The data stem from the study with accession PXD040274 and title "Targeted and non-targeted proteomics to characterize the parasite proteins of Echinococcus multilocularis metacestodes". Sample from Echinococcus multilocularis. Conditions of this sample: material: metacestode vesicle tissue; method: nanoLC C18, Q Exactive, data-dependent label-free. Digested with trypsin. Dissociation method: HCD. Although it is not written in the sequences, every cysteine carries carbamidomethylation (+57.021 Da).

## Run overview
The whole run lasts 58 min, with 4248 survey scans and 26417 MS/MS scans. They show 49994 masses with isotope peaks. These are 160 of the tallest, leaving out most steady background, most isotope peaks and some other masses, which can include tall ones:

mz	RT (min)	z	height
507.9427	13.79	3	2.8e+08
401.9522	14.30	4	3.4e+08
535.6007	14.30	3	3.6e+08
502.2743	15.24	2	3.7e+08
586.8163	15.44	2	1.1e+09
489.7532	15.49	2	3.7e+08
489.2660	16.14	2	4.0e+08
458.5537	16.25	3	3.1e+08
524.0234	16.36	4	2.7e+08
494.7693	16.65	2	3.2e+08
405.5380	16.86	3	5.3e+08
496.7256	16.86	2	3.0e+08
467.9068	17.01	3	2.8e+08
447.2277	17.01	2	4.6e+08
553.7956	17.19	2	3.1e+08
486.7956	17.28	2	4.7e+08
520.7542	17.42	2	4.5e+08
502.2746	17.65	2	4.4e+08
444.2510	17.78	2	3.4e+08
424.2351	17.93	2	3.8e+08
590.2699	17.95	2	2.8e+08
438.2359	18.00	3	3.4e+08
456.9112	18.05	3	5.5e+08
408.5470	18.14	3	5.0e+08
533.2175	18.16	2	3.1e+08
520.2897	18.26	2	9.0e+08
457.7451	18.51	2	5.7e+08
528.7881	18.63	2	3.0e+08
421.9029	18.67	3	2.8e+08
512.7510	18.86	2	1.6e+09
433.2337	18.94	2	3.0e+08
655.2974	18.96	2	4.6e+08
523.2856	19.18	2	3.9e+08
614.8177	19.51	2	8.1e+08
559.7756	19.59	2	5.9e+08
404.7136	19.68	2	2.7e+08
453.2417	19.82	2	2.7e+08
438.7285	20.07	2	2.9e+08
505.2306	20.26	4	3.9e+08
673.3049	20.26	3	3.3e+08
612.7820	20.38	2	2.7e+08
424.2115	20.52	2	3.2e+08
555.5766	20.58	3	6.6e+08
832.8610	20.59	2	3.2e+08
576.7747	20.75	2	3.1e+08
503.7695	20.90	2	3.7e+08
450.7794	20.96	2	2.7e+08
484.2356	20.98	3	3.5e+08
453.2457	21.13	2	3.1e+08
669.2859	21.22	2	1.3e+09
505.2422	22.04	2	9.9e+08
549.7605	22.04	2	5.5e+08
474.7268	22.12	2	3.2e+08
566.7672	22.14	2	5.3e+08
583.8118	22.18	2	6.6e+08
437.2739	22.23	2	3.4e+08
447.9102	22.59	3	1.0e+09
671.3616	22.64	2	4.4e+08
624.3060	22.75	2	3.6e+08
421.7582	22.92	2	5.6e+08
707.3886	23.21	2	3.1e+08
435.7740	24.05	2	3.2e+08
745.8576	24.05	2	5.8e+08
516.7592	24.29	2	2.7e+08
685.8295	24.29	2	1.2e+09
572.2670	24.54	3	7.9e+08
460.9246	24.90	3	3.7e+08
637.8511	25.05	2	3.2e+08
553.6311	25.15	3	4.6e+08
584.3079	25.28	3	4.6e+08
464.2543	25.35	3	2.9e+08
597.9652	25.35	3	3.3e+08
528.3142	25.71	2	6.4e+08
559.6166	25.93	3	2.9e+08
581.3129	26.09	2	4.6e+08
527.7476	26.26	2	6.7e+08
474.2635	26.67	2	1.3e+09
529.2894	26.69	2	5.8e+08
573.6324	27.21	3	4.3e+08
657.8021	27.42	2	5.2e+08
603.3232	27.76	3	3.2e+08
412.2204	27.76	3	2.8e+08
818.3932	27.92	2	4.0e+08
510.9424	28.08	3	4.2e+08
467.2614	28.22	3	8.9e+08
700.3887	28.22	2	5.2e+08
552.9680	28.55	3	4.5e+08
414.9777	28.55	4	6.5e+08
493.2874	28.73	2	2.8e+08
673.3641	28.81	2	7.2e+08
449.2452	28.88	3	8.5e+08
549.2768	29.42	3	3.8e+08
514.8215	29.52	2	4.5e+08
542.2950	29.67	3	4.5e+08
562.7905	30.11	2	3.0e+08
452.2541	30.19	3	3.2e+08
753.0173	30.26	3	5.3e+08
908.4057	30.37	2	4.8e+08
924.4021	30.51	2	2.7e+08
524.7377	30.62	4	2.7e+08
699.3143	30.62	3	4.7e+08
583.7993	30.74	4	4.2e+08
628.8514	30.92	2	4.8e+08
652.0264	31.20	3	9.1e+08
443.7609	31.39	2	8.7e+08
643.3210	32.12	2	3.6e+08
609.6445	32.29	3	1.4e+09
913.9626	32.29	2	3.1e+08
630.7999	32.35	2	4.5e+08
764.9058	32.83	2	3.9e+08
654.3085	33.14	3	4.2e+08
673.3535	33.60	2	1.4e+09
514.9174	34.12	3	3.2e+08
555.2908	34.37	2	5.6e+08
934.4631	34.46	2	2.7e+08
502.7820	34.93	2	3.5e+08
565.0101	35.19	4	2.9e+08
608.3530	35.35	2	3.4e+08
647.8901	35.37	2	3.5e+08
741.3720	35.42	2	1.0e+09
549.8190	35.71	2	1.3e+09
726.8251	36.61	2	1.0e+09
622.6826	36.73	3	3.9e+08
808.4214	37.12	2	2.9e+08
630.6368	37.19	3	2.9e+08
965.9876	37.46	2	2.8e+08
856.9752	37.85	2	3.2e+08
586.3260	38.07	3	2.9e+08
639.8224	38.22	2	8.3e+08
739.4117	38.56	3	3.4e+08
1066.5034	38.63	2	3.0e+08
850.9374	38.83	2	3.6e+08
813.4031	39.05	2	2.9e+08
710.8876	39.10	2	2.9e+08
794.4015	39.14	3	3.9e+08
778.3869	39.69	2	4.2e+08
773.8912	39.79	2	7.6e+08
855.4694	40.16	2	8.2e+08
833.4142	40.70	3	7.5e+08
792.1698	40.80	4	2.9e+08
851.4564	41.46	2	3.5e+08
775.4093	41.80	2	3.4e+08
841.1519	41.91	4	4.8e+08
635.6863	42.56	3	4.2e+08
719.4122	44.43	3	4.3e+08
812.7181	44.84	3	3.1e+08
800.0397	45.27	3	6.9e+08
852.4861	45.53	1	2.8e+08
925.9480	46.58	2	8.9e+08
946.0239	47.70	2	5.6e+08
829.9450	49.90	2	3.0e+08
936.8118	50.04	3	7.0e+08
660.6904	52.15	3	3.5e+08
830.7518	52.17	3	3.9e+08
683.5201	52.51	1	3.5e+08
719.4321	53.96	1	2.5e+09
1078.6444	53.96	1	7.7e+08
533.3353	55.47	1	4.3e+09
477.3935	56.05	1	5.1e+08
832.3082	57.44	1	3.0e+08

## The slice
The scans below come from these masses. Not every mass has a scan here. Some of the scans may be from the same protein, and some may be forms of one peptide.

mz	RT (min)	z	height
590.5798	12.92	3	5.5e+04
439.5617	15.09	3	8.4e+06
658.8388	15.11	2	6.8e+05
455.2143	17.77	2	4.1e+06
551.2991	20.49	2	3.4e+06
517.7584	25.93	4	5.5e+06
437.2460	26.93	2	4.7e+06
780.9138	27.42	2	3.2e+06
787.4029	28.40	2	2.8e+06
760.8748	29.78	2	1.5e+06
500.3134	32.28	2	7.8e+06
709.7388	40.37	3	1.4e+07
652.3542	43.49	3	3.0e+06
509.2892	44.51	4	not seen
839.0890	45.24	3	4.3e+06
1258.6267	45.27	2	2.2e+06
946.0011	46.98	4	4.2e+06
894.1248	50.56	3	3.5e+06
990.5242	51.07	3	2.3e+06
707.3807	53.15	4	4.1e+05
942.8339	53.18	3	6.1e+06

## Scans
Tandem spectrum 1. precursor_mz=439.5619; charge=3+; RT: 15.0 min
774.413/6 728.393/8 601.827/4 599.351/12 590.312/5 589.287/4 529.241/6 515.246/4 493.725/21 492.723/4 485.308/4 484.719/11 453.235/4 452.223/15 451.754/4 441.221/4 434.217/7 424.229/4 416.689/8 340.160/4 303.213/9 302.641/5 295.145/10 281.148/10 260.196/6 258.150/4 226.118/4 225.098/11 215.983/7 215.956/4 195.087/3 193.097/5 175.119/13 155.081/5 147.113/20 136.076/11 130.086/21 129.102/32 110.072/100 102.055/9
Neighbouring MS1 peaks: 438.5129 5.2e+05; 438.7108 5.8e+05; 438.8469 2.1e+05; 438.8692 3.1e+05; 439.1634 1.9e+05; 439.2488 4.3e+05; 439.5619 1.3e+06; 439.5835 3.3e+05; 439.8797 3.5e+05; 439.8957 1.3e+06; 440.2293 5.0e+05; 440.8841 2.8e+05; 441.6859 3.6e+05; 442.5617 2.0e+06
Annotation: 110.07 [H immonium], 129.10 [y1-H2O], 130.09 [y1-NH3], 493.73 [b11 2+], 147.11 [y1], 452.22 [b5], 599.35 [y7], 225.10 [b2], 484.72 [b11-H2O 2+], 295.15 [b6 2+], 102.06 [E immonium], 728.39 [y8], 416.69 [b9 2+], 434.22 [b5-H2O], 260.20 [y2], 529.24 [b12 2+], 155.08 [int. GP], 590.31 [y13 2+], 485.31 [y5], 226.12 [int. PGA], 424.23 [a5], 589.29 [b6], 195.09 [int. GH]
Plausible peptides: {"HSGIGHEGGPGALK": "99%"}
From: Succinate-semialdehyde dehydrogenase, mitochondrial (EmuJ_000329900, A0A068XTC5)

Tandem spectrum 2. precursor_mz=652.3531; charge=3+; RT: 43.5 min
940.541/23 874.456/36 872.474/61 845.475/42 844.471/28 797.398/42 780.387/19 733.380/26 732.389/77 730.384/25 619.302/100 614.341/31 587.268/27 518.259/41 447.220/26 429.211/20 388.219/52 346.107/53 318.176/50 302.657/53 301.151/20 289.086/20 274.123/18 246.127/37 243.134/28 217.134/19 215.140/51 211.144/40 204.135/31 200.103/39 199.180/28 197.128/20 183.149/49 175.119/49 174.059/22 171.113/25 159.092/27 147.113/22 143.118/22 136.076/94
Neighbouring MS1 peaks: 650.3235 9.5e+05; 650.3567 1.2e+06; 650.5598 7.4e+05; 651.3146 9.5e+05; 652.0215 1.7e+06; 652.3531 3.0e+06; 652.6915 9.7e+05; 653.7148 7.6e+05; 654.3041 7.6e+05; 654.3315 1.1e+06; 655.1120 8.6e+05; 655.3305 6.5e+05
Annotation: 619.30 [y6], 732.39 [y7], 215.14 [a2], 318.18 [y3], 845.48 [y8], 797.40 [b7], 518.26 [y5], 204.14 [y2], 243.13 [b2], 587.27 [b5], 447.22 [y4], 147.11 [y1], 301.15 [y3-NH3], 429.21 [y4-H2O], 780.39 [b7-NH3]
Plausible peptides: {"LEENTPLLAQLITAENGK as its M+1 isotope": "95%"}
From: Succinate-semialdehyde dehydrogenase, mitochondrial (EmuJ_000329900, A0A068XTC5)

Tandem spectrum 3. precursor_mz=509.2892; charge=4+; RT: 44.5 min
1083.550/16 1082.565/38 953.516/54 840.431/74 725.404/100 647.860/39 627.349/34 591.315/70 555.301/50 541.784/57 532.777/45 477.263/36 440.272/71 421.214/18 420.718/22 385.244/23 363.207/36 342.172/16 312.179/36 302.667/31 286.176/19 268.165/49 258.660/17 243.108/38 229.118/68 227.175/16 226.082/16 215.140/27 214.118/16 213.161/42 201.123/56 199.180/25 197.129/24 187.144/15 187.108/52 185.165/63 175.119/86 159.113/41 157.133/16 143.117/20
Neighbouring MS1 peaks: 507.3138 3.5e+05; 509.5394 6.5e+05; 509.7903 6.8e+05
Annotation: 725.40 [y6], 175.12 [y1], 840.43 [y7], 440.27 [y3], 591.32 [y10 2+], 229.12 [int. VE], 185.17 [int. LV-CO], 541.78 [y9 2+], 201.12 [int. VE-CO], 953.52 [y8], 187.11 [b2], 555.30 [y4], 268.17 [b3-H2O], 532.78 [y9-H2O 2+], 213.16 [int. LV], 159.11 [a2], 647.86 [y11 2+], 1082.57 [y9], 243.11 [int. NQ], 363.21 [y6 2+], 312.18 [y2], 477.26 [y8 2+], 627.35 [b6], 199.18 [int. LL-CO], 385.24 [b4], 420.72 [y7 2+], 286.18 [b3], 214.12 [int. VN], 227.18 [int. LL]
Plausible peptides: {"VSVVNQLLVELDGIDKHR": "99%"}
From: G-protein coupled receptor putative (EmuJ_001085500, A0A068YIL0)

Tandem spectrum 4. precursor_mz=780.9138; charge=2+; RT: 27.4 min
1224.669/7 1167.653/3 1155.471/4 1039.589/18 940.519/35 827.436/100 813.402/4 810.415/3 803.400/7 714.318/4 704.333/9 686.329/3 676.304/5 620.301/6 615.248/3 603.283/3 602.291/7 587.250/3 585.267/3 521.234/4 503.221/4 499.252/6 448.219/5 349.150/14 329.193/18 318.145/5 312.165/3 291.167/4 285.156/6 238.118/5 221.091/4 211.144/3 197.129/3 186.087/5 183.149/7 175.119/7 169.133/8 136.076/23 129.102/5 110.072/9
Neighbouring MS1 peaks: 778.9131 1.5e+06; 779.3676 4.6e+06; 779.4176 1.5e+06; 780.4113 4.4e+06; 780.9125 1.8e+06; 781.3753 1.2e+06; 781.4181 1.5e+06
Annotation: 827.44 [y8], 940.52 [y9], 136.08 [Y immonium], 1039.59 [y10], 329.19 [y3], 349.15 [int. YGQ], 169.13 [int. VP-CO], 175.12 [y1], 1224.67 [y12], 602.29 [b6-H2O], 183.15 [int. IP-CO], 620.30 [b6], 285.16 [int. GQV], 499.25 [int. PSTNV], 448.22 [int. YGQV], 186.09 [int. GQ], 318.15 [b3-H2O], 503.22 [b5-H2O], 521.23 [b5], 221.09 [int. YG], 810.42 [y8-NH3], 1167.65 [y11], 197.13 [int. VP], 312.17 [y3-NH3], 211.14 [int. IP]
Plausible peptides: {"ATYGQVIPSTNVPGR as its M+1 isotope": "99%"}
From: Succinate-semialdehyde dehydrogenase, mitochondrial (EmuJ_000329900, A0A068XTC5)

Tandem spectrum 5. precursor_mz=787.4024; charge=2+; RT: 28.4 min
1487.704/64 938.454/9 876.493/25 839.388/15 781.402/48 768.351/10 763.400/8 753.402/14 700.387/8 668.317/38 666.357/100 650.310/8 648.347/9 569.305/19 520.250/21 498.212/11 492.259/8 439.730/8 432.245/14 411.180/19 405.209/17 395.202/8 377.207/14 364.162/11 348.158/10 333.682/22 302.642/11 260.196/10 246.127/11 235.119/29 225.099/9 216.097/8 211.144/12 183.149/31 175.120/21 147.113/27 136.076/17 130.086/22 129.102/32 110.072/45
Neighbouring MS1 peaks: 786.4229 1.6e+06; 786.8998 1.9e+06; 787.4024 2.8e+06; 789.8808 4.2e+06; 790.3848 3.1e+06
Annotation: -
Plausible peptides: unknown

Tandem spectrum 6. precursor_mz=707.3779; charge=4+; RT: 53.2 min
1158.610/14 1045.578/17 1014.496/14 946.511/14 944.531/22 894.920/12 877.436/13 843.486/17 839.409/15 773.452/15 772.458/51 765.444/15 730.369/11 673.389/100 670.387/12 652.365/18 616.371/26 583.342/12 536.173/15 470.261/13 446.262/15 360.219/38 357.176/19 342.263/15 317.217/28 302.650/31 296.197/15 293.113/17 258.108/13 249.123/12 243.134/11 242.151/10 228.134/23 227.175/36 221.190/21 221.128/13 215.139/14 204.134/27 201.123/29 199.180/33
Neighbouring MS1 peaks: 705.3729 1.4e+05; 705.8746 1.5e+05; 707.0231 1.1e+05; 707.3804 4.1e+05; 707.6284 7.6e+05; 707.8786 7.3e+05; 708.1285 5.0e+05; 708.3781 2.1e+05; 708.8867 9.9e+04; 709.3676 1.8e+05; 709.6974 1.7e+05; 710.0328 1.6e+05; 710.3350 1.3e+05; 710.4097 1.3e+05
Annotation: 673.39 [y7], 772.46 [y8], 227.18 [b2], 199.18 [a2], 201.12 [int. SI], 317.22 [y3], 204.13 [y2], 616.37 [y6], 228.13 [int. VQ], 944.53 [y10], 357.18 [int. VQE], 652.37 [b6-H2O], 293.11 [int. YE], 843.49 [y9], 1045.58 [y11], 446.26 [y4], 765.44 [b7-H2O], 946.51 [b8], 1158.61 [b10-H2O], 215.14 [int. LT], 470.26 [int. LVQE], 221.13 [int. TF-CO], 258.11 [int. QE], 249.12 [int. TF], 583.34 [b5], 670.39 [b6], 243.13 [int. LE]
Plausible peptides: {"ILVQESIYETFVDMLTTAVGGLELGK": "99%"}
From: Succinate-semialdehyde dehydrogenase, mitochondrial (EmuJ_000329900, A0A068XTC5)

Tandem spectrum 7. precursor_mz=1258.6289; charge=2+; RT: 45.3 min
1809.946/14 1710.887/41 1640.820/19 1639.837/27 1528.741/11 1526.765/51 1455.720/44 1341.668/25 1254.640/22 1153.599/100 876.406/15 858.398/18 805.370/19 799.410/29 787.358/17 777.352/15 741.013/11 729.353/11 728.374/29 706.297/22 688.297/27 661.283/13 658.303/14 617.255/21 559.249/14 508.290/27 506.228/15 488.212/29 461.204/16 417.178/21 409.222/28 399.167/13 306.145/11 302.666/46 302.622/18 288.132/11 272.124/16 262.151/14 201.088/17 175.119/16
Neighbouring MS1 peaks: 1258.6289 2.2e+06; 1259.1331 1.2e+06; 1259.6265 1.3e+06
Annotation: 1153.60 [y11], 1526.77 [y15], 1455.72 [y14], 1710.89 [y17], 488.21 [b5-H2O], 799.41 [y7], 728.37 [y6], 409.22 [y3], 508.29 [y4], 1639.84 [y16], 688.30 [b7-H2O], 1341.67 [y13], 706.30 [b7], 1254.64 [y12], 617.26 [b6-H2O], 417.18 [b4-H2O], 805.37 [b8], 858.40 [b9-H2O], 201.09 [int. EA], 787.36 [b8-H2O], 272.12 [int. AEA], 175.12 [y1], 876.41 [b9], 506.23 [b5], 262.15 [y2], 1809.95 [y18], 288.13 [b3-H2O], 306.15 [b3], 1528.74 [b16-H2O]
Plausible peptides: {"FGTEAEAVALANSTPSGLAGYVFSR as its M+1 isotope": "99%"}
From: Succinate-semialdehyde dehydrogenase, mitochondrial (EmuJ_000329900, A0A068XTC5)

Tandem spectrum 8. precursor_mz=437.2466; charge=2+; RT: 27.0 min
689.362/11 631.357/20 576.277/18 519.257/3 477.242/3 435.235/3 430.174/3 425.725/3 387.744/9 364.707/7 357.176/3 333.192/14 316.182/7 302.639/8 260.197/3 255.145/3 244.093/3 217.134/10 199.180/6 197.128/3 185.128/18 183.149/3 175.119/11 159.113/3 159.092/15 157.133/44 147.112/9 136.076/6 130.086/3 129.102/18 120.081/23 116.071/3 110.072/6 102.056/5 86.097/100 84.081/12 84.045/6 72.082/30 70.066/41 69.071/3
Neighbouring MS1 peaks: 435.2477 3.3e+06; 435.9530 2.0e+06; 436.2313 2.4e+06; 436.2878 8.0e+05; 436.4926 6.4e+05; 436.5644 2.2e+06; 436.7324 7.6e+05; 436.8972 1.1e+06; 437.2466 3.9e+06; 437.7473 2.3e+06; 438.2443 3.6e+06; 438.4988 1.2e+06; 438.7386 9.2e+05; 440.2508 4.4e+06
Annotation: 86.10 [L/I immonium], 157.13 [a2], 129.10 [y1-H2O], 185.13 [b2], 576.28 [y5], 159.09 [W immonium], 333.19 [y2], 84.08 [K-NH3 immonium], 689.36 [y6], 147.11 [y1], 84.05 [E-H2O immonium], 102.06 [E immonium], 357.18 [int. IGGE], 519.26 [y4], 130.09 [y1-NH3], 244.09 [int. GGE], 430.17 [int. GGEW]
Plausible peptides: {"ALIGGEWK": "99%"}
From: Succinate-semialdehyde dehydrogenase, mitochondrial (EmuJ_000329900, A0A068XTC5)

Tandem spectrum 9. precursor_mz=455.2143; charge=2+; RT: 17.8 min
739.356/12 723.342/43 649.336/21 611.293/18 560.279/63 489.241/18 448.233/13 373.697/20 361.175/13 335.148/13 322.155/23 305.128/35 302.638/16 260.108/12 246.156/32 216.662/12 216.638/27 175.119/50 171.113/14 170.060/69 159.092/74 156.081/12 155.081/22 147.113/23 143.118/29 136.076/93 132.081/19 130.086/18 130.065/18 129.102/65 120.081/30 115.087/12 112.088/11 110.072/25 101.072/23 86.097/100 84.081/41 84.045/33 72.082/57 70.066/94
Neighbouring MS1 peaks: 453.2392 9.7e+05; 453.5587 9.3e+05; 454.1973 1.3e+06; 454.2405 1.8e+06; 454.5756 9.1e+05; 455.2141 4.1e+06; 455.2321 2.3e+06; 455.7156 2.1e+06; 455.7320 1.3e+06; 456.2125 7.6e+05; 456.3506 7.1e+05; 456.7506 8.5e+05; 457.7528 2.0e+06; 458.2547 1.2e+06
Annotation: 136.08 [Y immonium], 159.09 [W immonium], 560.28 [y5], 175.12 [y1], 723.34 [y6], 84.05 [E-H2O immonium], 246.16 [y2], 322.16 [a2], 489.24 [y4], 112.09 [R-NH3 immonium]
Plausible peptides: {"WYANEAR": "99%"}
From: Succinate-semialdehyde dehydrogenase, mitochondrial (EmuJ_000329900, A0A068XTC5)

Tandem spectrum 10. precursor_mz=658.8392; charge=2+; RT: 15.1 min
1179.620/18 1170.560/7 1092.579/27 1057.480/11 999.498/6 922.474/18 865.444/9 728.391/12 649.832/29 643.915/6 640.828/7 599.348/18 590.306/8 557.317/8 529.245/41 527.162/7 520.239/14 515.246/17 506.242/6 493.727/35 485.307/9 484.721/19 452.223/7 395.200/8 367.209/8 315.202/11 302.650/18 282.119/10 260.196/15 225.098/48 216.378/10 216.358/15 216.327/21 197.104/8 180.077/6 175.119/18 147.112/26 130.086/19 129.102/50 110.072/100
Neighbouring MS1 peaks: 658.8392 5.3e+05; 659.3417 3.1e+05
Same neutral mass as scan 1, in a different charge state and at about the same time. Recurring here: that scan's b11 2+, b12 2+, y1, y2, y5, y7, y8 and y13 2+.
Annotation: 110.07 [H immonium], 129.10 [y1-H2O], 225.10 [b2], 529.25 [b12 2+], 493.73 [b11 2+], 649.83 [p-H2O 2+], 1092.58 [y12], 147.11 [y1], 484.72 [b11-H2O 2+], 130.09 [y1-NH3], 922.47 [y10], 599.35 [y7], 1179.62 [y13], 260.20 [y2], 520.24 [b12-H2O 2+], 728.39 [y8], 1057.48 [b12], 282.12 [b3], 485.31 [y5], 865.44 [y9], 395.20 [b4], 367.21 [a4], 590.31 [y13 2+], 197.10 [a2], 452.22 [b5], 1170.56 [b13]
Plausible peptides: {"HSGIGHEGGPGALK": "99%"}
From: Succinate-semialdehyde dehydrogenase, mitochondrial (EmuJ_000329900, A0A068XTC5)

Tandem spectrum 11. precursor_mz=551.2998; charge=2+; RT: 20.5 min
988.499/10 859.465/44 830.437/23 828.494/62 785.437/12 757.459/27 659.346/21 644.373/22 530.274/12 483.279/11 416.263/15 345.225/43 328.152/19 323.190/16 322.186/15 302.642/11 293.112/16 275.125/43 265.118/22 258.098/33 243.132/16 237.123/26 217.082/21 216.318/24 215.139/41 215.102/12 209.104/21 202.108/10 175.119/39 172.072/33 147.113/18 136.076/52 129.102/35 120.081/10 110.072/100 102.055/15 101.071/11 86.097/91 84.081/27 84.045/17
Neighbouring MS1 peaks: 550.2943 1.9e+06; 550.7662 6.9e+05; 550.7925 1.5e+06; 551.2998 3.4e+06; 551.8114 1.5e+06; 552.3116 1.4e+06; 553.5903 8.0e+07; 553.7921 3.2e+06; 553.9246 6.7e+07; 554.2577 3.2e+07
Annotation: 86.10 [L/I immonium], 859.47 [y8], 215.14 [a2], 175.12 [y1], 644.37 [y5], 84.05 [E-H2O immonium], 243.13 [b2], 102.06 [E immonium], 416.26 [y3], 101.07 [Q immonium], 988.50 [y9]
Plausible peptides: {"IEGGTEVLQR": "99%"}
From: G-protein coupled receptor putative (EmuJ_001085500, A0A068YIL0)

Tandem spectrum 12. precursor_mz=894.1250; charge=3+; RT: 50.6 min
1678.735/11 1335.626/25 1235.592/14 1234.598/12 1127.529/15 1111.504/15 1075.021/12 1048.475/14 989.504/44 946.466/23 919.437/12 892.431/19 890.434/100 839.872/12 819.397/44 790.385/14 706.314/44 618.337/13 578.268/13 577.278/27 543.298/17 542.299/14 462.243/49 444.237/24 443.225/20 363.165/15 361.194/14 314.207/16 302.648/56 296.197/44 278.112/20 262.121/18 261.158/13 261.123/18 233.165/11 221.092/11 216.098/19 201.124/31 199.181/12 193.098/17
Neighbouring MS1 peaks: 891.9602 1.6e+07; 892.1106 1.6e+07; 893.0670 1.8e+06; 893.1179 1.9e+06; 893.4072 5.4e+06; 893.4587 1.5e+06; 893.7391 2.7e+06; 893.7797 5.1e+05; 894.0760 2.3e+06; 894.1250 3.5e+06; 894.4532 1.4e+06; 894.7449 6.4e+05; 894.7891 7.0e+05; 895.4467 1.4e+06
Annotation: 462.24 [y4], 296.20 [b3-H2O], 201.12 [b2], 1335.63 [y12], 261.12 [y2-NH3], 314.21 [b3], 363.17 [int. SQF], 790.39 [y7], 1048.48 [y9], 618.34 [y5], 839.87 [y15 2+], 1075.02 [y19-NH3 2+], 919.44 [y8], 1678.74 [y15]
Plausible peptides: {"LSLLSQFLVDEVSSLEEGDRPSMK as its M+1 isotope": "85%"}
From: G-protein coupled receptor putative (EmuJ_001085500, A0A068YIL0)

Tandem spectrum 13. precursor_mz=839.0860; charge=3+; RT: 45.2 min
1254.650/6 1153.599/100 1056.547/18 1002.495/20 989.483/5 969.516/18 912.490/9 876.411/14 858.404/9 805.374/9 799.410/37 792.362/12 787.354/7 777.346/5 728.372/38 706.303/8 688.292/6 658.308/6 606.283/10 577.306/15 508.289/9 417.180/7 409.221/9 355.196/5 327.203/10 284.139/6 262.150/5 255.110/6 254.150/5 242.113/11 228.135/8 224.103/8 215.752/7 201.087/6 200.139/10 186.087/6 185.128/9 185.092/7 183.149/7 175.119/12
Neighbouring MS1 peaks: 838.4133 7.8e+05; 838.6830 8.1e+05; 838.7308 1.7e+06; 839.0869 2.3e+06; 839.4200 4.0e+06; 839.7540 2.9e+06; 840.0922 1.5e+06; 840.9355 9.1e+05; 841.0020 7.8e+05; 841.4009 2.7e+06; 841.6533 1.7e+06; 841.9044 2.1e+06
Annotation: 1153.60 [y11], 728.37 [y6], 799.41 [y7], 1056.55 [y10], 969.52 [y9], 577.31 [y11 2+], 876.41 [b9], 175.12 [y1], 242.11 [int. PSG], 508.29 [y4], 858.40 [b9-H2O], 805.37 [b8], 912.49 [y8], 409.22 [y3], 185.13 [int. AL], 224.10 [int. PSG-H2O], 706.30 [b7], 185.09 [int. PS], 417.18 [b4-H2O], 787.35 [b8-H2O], 201.09 [int. EA], 688.29 [b7-H2O], 1254.65 [y12], 186.09 [int. AN], 355.20 [int. PSGL], 262.15 [y2]
Plausible peptides: {"FGTEAEAVALANSTPSGLAGYVFSR": "99%"}
From: Succinate-semialdehyde dehydrogenase, mitochondrial (EmuJ_000329900, A0A068XTC5)

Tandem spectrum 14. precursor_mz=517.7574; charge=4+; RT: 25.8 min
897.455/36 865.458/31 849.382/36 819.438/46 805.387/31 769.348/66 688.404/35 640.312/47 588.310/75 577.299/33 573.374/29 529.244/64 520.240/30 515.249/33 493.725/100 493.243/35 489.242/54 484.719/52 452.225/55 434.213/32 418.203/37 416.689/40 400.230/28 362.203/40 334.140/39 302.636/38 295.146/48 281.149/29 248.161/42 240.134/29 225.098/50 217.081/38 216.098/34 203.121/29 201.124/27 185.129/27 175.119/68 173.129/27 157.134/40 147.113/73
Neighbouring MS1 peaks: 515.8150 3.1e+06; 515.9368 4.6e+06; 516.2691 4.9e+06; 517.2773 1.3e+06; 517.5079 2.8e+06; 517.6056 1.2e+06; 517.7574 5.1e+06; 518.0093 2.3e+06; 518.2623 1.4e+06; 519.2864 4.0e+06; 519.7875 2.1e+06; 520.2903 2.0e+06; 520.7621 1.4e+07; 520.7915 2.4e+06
Annotation: 493.73 [b11 2+], 147.11 [y1], 769.35 [y6], 529.24 [b12 2+], 452.23 [b5], 484.72 [b11-H2O 2+], 225.10 [b2], 295.15 [b6 2+], 640.31 [y5], 248.16 [y2], 416.69 [b9 2+], 157.13 [int. AL-CO], 362.20 [y3], 897.46 [y7], 493.24 [y4], 216.10 [int. NT], 434.21 [b5-H2O], 520.24 [b12-H2O 2+], 185.13 [int. AL]
Plausible peptides: {"HSGIGHEGGPGALKEFMNTK as its M+1 isotope": "99%"}
From: Succinate-semialdehyde dehydrogenase, mitochondrial (EmuJ_000329900, A0A068XTC5)

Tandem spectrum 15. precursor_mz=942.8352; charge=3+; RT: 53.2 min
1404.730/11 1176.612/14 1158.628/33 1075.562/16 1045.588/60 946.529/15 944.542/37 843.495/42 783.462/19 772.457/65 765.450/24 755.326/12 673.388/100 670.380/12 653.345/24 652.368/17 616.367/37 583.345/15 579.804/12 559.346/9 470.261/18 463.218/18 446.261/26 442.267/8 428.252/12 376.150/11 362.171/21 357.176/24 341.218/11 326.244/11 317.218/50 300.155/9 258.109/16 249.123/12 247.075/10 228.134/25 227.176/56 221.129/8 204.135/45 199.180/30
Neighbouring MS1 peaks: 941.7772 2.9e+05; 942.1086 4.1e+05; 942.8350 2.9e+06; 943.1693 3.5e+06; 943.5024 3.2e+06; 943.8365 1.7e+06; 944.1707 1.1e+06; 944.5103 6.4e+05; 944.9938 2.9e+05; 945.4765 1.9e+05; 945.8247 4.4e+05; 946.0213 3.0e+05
The same neutral mass as scan 6, at another charge and at about the same time. Shared peaks include that scan's y3, y4, y6, y7, y8, y9, y10 and y11.
Annotation: 673.39 [y7], 772.46 [y8], 1045.59 [y11], 227.18 [b2], 317.22 [y3], 204.14 [y2], 843.50 [y9], 944.54 [y10], 616.37 [y6], 199.18 [a2], 446.26 [y4], 228.13 [int. VQ], 765.45 [b7-H2O], 357.18 [int. VQE], 653.35 [b6-NH3], 362.17 [int. FVD], 783.46 [b7], 470.26 [int. LVQE], 463.22 [int. TFVD], 652.37 [b6-H2O], 258.11 [int. QE], 1075.56 [b9], 946.53 [b8], 583.35 [b5], 1176.61 [b10], 670.38 [b6], 428.25 [y4-H2O], 249.12 [int. TF], 341.22 [int. LVQ], 326.24 [b3], 1404.73 [y14], 247.08 [int. DM], 559.35 [y5], 300.16 [int. GLE], 221.13 [int. TF-CO]
Plausible peptides: {"ILVQESIYETFVDMLTTAVGGLELGK": "99%"}
From: Succinate-semialdehyde dehydrogenase, mitochondrial (EmuJ_000329900, A0A068XTC5)

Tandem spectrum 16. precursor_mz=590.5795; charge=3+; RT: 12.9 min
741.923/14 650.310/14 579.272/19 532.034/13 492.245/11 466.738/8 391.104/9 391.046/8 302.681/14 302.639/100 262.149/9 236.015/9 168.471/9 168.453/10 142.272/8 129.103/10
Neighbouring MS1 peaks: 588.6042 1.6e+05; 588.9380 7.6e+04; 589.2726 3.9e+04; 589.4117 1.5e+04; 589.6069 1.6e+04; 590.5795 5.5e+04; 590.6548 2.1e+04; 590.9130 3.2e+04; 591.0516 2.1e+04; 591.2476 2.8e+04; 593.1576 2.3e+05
Annotation: 579.27 [y5], 650.31 [y6], 492.25 [y4], 262.15 [y2]
Plausible peptides: {"EANCDKDASEASTESR": "90%"}
From: Ral guanine nucleotide dissociation (EmuJ_000862300, A0A068Y8B2)

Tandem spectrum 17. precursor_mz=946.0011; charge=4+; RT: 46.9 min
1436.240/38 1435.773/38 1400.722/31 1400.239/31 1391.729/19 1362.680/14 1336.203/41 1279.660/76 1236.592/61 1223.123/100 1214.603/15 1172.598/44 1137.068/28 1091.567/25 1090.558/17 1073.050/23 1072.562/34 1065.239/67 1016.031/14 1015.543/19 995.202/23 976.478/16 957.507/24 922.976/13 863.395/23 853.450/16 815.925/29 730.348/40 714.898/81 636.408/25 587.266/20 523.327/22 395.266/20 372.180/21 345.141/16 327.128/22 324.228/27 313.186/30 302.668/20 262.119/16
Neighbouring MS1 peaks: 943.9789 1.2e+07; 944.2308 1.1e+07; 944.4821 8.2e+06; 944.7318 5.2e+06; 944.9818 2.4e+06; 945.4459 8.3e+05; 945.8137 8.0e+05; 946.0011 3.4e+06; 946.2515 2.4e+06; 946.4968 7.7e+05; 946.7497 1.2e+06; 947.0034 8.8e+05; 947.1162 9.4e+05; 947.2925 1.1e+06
Annotation: 1223.12 [y23 2+], 714.90 [y13 2+], 1279.66 [y24 2+], 1065.24 [y30 3+], 1172.60 [y22 2+], 1336.20 [y25 2+], 1435.77 [y27 2+], 1072.56 [y20 2+], 1400.24 [y26 2+], 313.19 [int. LAQ], 815.93 [y15 2+], 1137.07 [y21 2+], 324.23 [int. PLL], 1091.57 [b10-H2O], 636.41 [int. PLLAQL], 957.51 [y27 3+], 995.20 [y28 3+], 523.33 [int. PLLAQ], 327.13 [int. ENT-H2O], 372.18 [b3], 395.27 [int. PLLA], 587.27 [b5], 1015.54 [y19 2+], 1391.73 [y26-NH3 2+], 853.45 [y24 3+], 345.14 [int. ENT], 1214.60 [y23-NH3 2+], 922.98 [y17 2+]
Plausible peptides: {"LEENTPLLAQLITAENGKVDSDARGEISSAIQQLR as its M+1 isotope": "90%"}
From: Succinate-semialdehyde dehydrogenase, mitochondrial (EmuJ_000329900, A0A068XTC5)

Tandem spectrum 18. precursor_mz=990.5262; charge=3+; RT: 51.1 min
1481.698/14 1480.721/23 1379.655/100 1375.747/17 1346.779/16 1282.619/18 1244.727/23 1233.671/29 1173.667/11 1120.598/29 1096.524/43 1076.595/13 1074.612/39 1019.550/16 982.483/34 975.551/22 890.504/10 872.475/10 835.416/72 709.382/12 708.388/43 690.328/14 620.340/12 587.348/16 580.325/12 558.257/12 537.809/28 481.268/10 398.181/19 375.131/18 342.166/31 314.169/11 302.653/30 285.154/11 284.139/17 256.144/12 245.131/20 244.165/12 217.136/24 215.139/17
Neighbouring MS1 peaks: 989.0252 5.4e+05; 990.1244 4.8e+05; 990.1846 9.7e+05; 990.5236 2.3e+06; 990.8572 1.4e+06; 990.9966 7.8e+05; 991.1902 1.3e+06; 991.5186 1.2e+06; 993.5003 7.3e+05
Annotation: 1379.66 [y11], 835.42 [y7], 708.39 [b6], 1096.52 [y9], 1074.61 [b10], 982.48 [y8], 537.81 [b10 2+], 217.14 [a2], 1244.73 [b12], 1480.72 [y12], 975.55 [b9], 245.13 [b2], 398.18 [int. PWN], 1282.62 [y10], 284.14 [int. PW], 1375.75 [b13], 215.14 [int. IT], 587.35 [b11 2+], 690.33 [y11 2+], 256.14 [int. PW-CO], 580.33 [b5], 1173.67 [b11]
Plausible peptides: {"LMVVHQPIGVVAMITPWNFPLSMMTR as its M+1 isotope": "90%"}
From: Succinate-semialdehyde dehydrogenase, mitochondrial (EmuJ_000329900, A0A068XTC5)

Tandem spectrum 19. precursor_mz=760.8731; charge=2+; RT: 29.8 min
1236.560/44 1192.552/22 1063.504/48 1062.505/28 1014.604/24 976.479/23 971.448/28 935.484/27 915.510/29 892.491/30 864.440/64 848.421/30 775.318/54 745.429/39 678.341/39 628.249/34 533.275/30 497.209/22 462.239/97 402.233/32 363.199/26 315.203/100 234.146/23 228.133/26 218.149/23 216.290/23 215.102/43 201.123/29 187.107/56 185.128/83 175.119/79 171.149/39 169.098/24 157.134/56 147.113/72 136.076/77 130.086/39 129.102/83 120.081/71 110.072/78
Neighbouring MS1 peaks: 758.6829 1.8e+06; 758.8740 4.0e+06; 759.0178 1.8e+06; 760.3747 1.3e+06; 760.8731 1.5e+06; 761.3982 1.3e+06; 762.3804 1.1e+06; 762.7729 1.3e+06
Annotation: 315.20 [y3], 129.10 [y1-H2O], 110.07 [H immonium], 147.11 [y1], 120.08 [F immonium], 775.32 [b8], 130.09 [y1-NH3], 745.43 [y7], 628.25 [b7], 402.23 [y4], 892.49 [y8], 201.12 [y2-NH3], 971.45 [b10], 218.15 [y2], 497.21 [b6]
Plausible peptides: {"AGSGSHMFPVFSPAK as its M+1 isotope": "99%"}
From: Succinate-semialdehyde dehydrogenase, mitochondrial (EmuJ_000329900, A0A068XTC5)

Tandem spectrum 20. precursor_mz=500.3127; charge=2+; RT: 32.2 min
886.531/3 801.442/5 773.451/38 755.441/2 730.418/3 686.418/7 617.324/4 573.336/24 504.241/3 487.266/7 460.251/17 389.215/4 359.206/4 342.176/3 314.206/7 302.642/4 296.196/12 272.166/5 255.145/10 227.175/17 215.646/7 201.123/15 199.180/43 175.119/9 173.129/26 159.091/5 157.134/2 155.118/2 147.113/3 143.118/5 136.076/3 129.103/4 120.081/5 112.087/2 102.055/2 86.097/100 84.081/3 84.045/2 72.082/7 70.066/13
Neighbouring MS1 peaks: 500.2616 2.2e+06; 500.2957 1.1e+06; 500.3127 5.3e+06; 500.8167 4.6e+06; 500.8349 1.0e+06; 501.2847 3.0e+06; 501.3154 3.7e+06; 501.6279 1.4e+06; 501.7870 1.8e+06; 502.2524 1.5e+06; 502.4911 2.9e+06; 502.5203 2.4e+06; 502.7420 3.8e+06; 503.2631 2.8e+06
Annotation: 86.10 [L/I immonium], 199.18 [a2], 773.45 [y7], 173.13 [int. LS-CO], 573.34 [y5], 227.18 [b2], 460.25 [y4], 201.12 [int. LS], 70.07 [P immonium], 296.20 [b3-H2O], 255.15 [y2-NH3], 175.12 [y1], 314.21 [b3], 686.42 [y6], 359.21 [y3], 886.53 [y8], 342.18 [y3-NH3], 755.44 [y7-H2O], 112.09 [R-NH3 immonium]
Plausible peptides: {"LLSILTSPR": "99%"}
From: Succinate-semialdehyde dehydrogenase, mitochondrial (EmuJ_000329900, A0A068XTC5)

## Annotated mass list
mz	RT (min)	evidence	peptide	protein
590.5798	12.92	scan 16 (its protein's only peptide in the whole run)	EANCDKDASEASTESR	Ral guanine nucleotide dissociation (A0A068Y8B2) (rests on one peptide)
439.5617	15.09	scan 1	HSGIGHEGGPGALK	Succinate-semialdehyde dehydrogenase, mitochondrial (A0A068XTC5)
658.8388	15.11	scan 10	HSGIGHEGGPGALK	Succinate-semialdehyde dehydrogenase, mitochondrial (A0A068XTC5)
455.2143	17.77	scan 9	WYANEAR	Succinate-semialdehyde dehydrogenase, mitochondrial (A0A068XTC5)
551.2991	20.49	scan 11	IEGGTEVLQR	G-protein coupled receptor putative (A0A068YIL0)
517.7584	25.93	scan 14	HSGIGHEGGPGALKEFMNTK as its M+1 isotope	Succinate-semialdehyde dehydrogenase, mitochondrial (A0A068XTC5)
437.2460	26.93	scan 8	ALIGGEWK	Succinate-semialdehyde dehydrogenase, mitochondrial (A0A068XTC5)
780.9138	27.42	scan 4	ATYGQVIPSTNVPGR as its M+1 isotope	Succinate-semialdehyde dehydrogenase, mitochondrial (A0A068XTC5)
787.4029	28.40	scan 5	no label	-
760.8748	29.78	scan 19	AGSGSHMFPVFSPAK as its M+1 isotope	Succinate-semialdehyde dehydrogenase, mitochondrial (A0A068XTC5)
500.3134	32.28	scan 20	LLSILTSPR	Succinate-semialdehyde dehydrogenase, mitochondrial (A0A068XTC5)
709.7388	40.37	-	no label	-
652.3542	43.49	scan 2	LEENTPLLAQLITAENGK as its M+1 isotope	Succinate-semialdehyde dehydrogenase, mitochondrial (A0A068XTC5)
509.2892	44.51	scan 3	VSVVNQLLVELDGIDKHR	G-protein coupled receptor putative (A0A068YIL0)
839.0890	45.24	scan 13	FGTEAEAVALANSTPSGLAGYVFSR	Succinate-semialdehyde dehydrogenase, mitochondrial (A0A068XTC5)
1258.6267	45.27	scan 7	FGTEAEAVALANSTPSGLAGYVFSR as its M+1 isotope	Succinate-semialdehyde dehydrogenase, mitochondrial (A0A068XTC5)
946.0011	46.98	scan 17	LEENTPLLAQLITAENGKVDSDARGEISSAIQQLR as its M+1 isotope	Succinate-semialdehyde dehydrogenase, mitochondrial (A0A068XTC5)
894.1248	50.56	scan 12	LSLLSQFLVDEVSSLEEGDRPSMK as its M+1 isotope	G-protein coupled receptor putative (A0A068YIL0)
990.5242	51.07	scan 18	LMVVHQPIGVVAMITPWNFPLSMMTR as its M+1 isotope	Succinate-semialdehyde dehydrogenase, mitochondrial (A0A068XTC5)
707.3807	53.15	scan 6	ILVQESIYETFVDMLTTAVGGLELGK	Succinate-semialdehyde dehydrogenase, mitochondrial (A0A068XTC5)
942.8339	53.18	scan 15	ILVQESIYETFVDMLTTAVGGLELGK	Succinate-semialdehyde dehydrogenase, mitochondrial (A0A068XTC5)

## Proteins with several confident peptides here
- Scans 1, 2, 4, 6, 7, 8, 9, 10, 13, 14, 15, 17, 18, 19 and 20: 12 peptides of Succinate-semialdehyde dehydrogenase, mitochondrial (EmuJ_000329900, A0A068XTC5). These scans cover residues 30-52, 101-157, 159-184, 225-233, 318-343, 416-440 and 476-495 of its 503 residues.
- Scans 3, 11 and 12: 3 peptides of G-protein coupled receptor putative (EmuJ_001085500, A0A068YIL0). These scans cover residues 292-315, 523-540 and 597-606 of its 654 residues.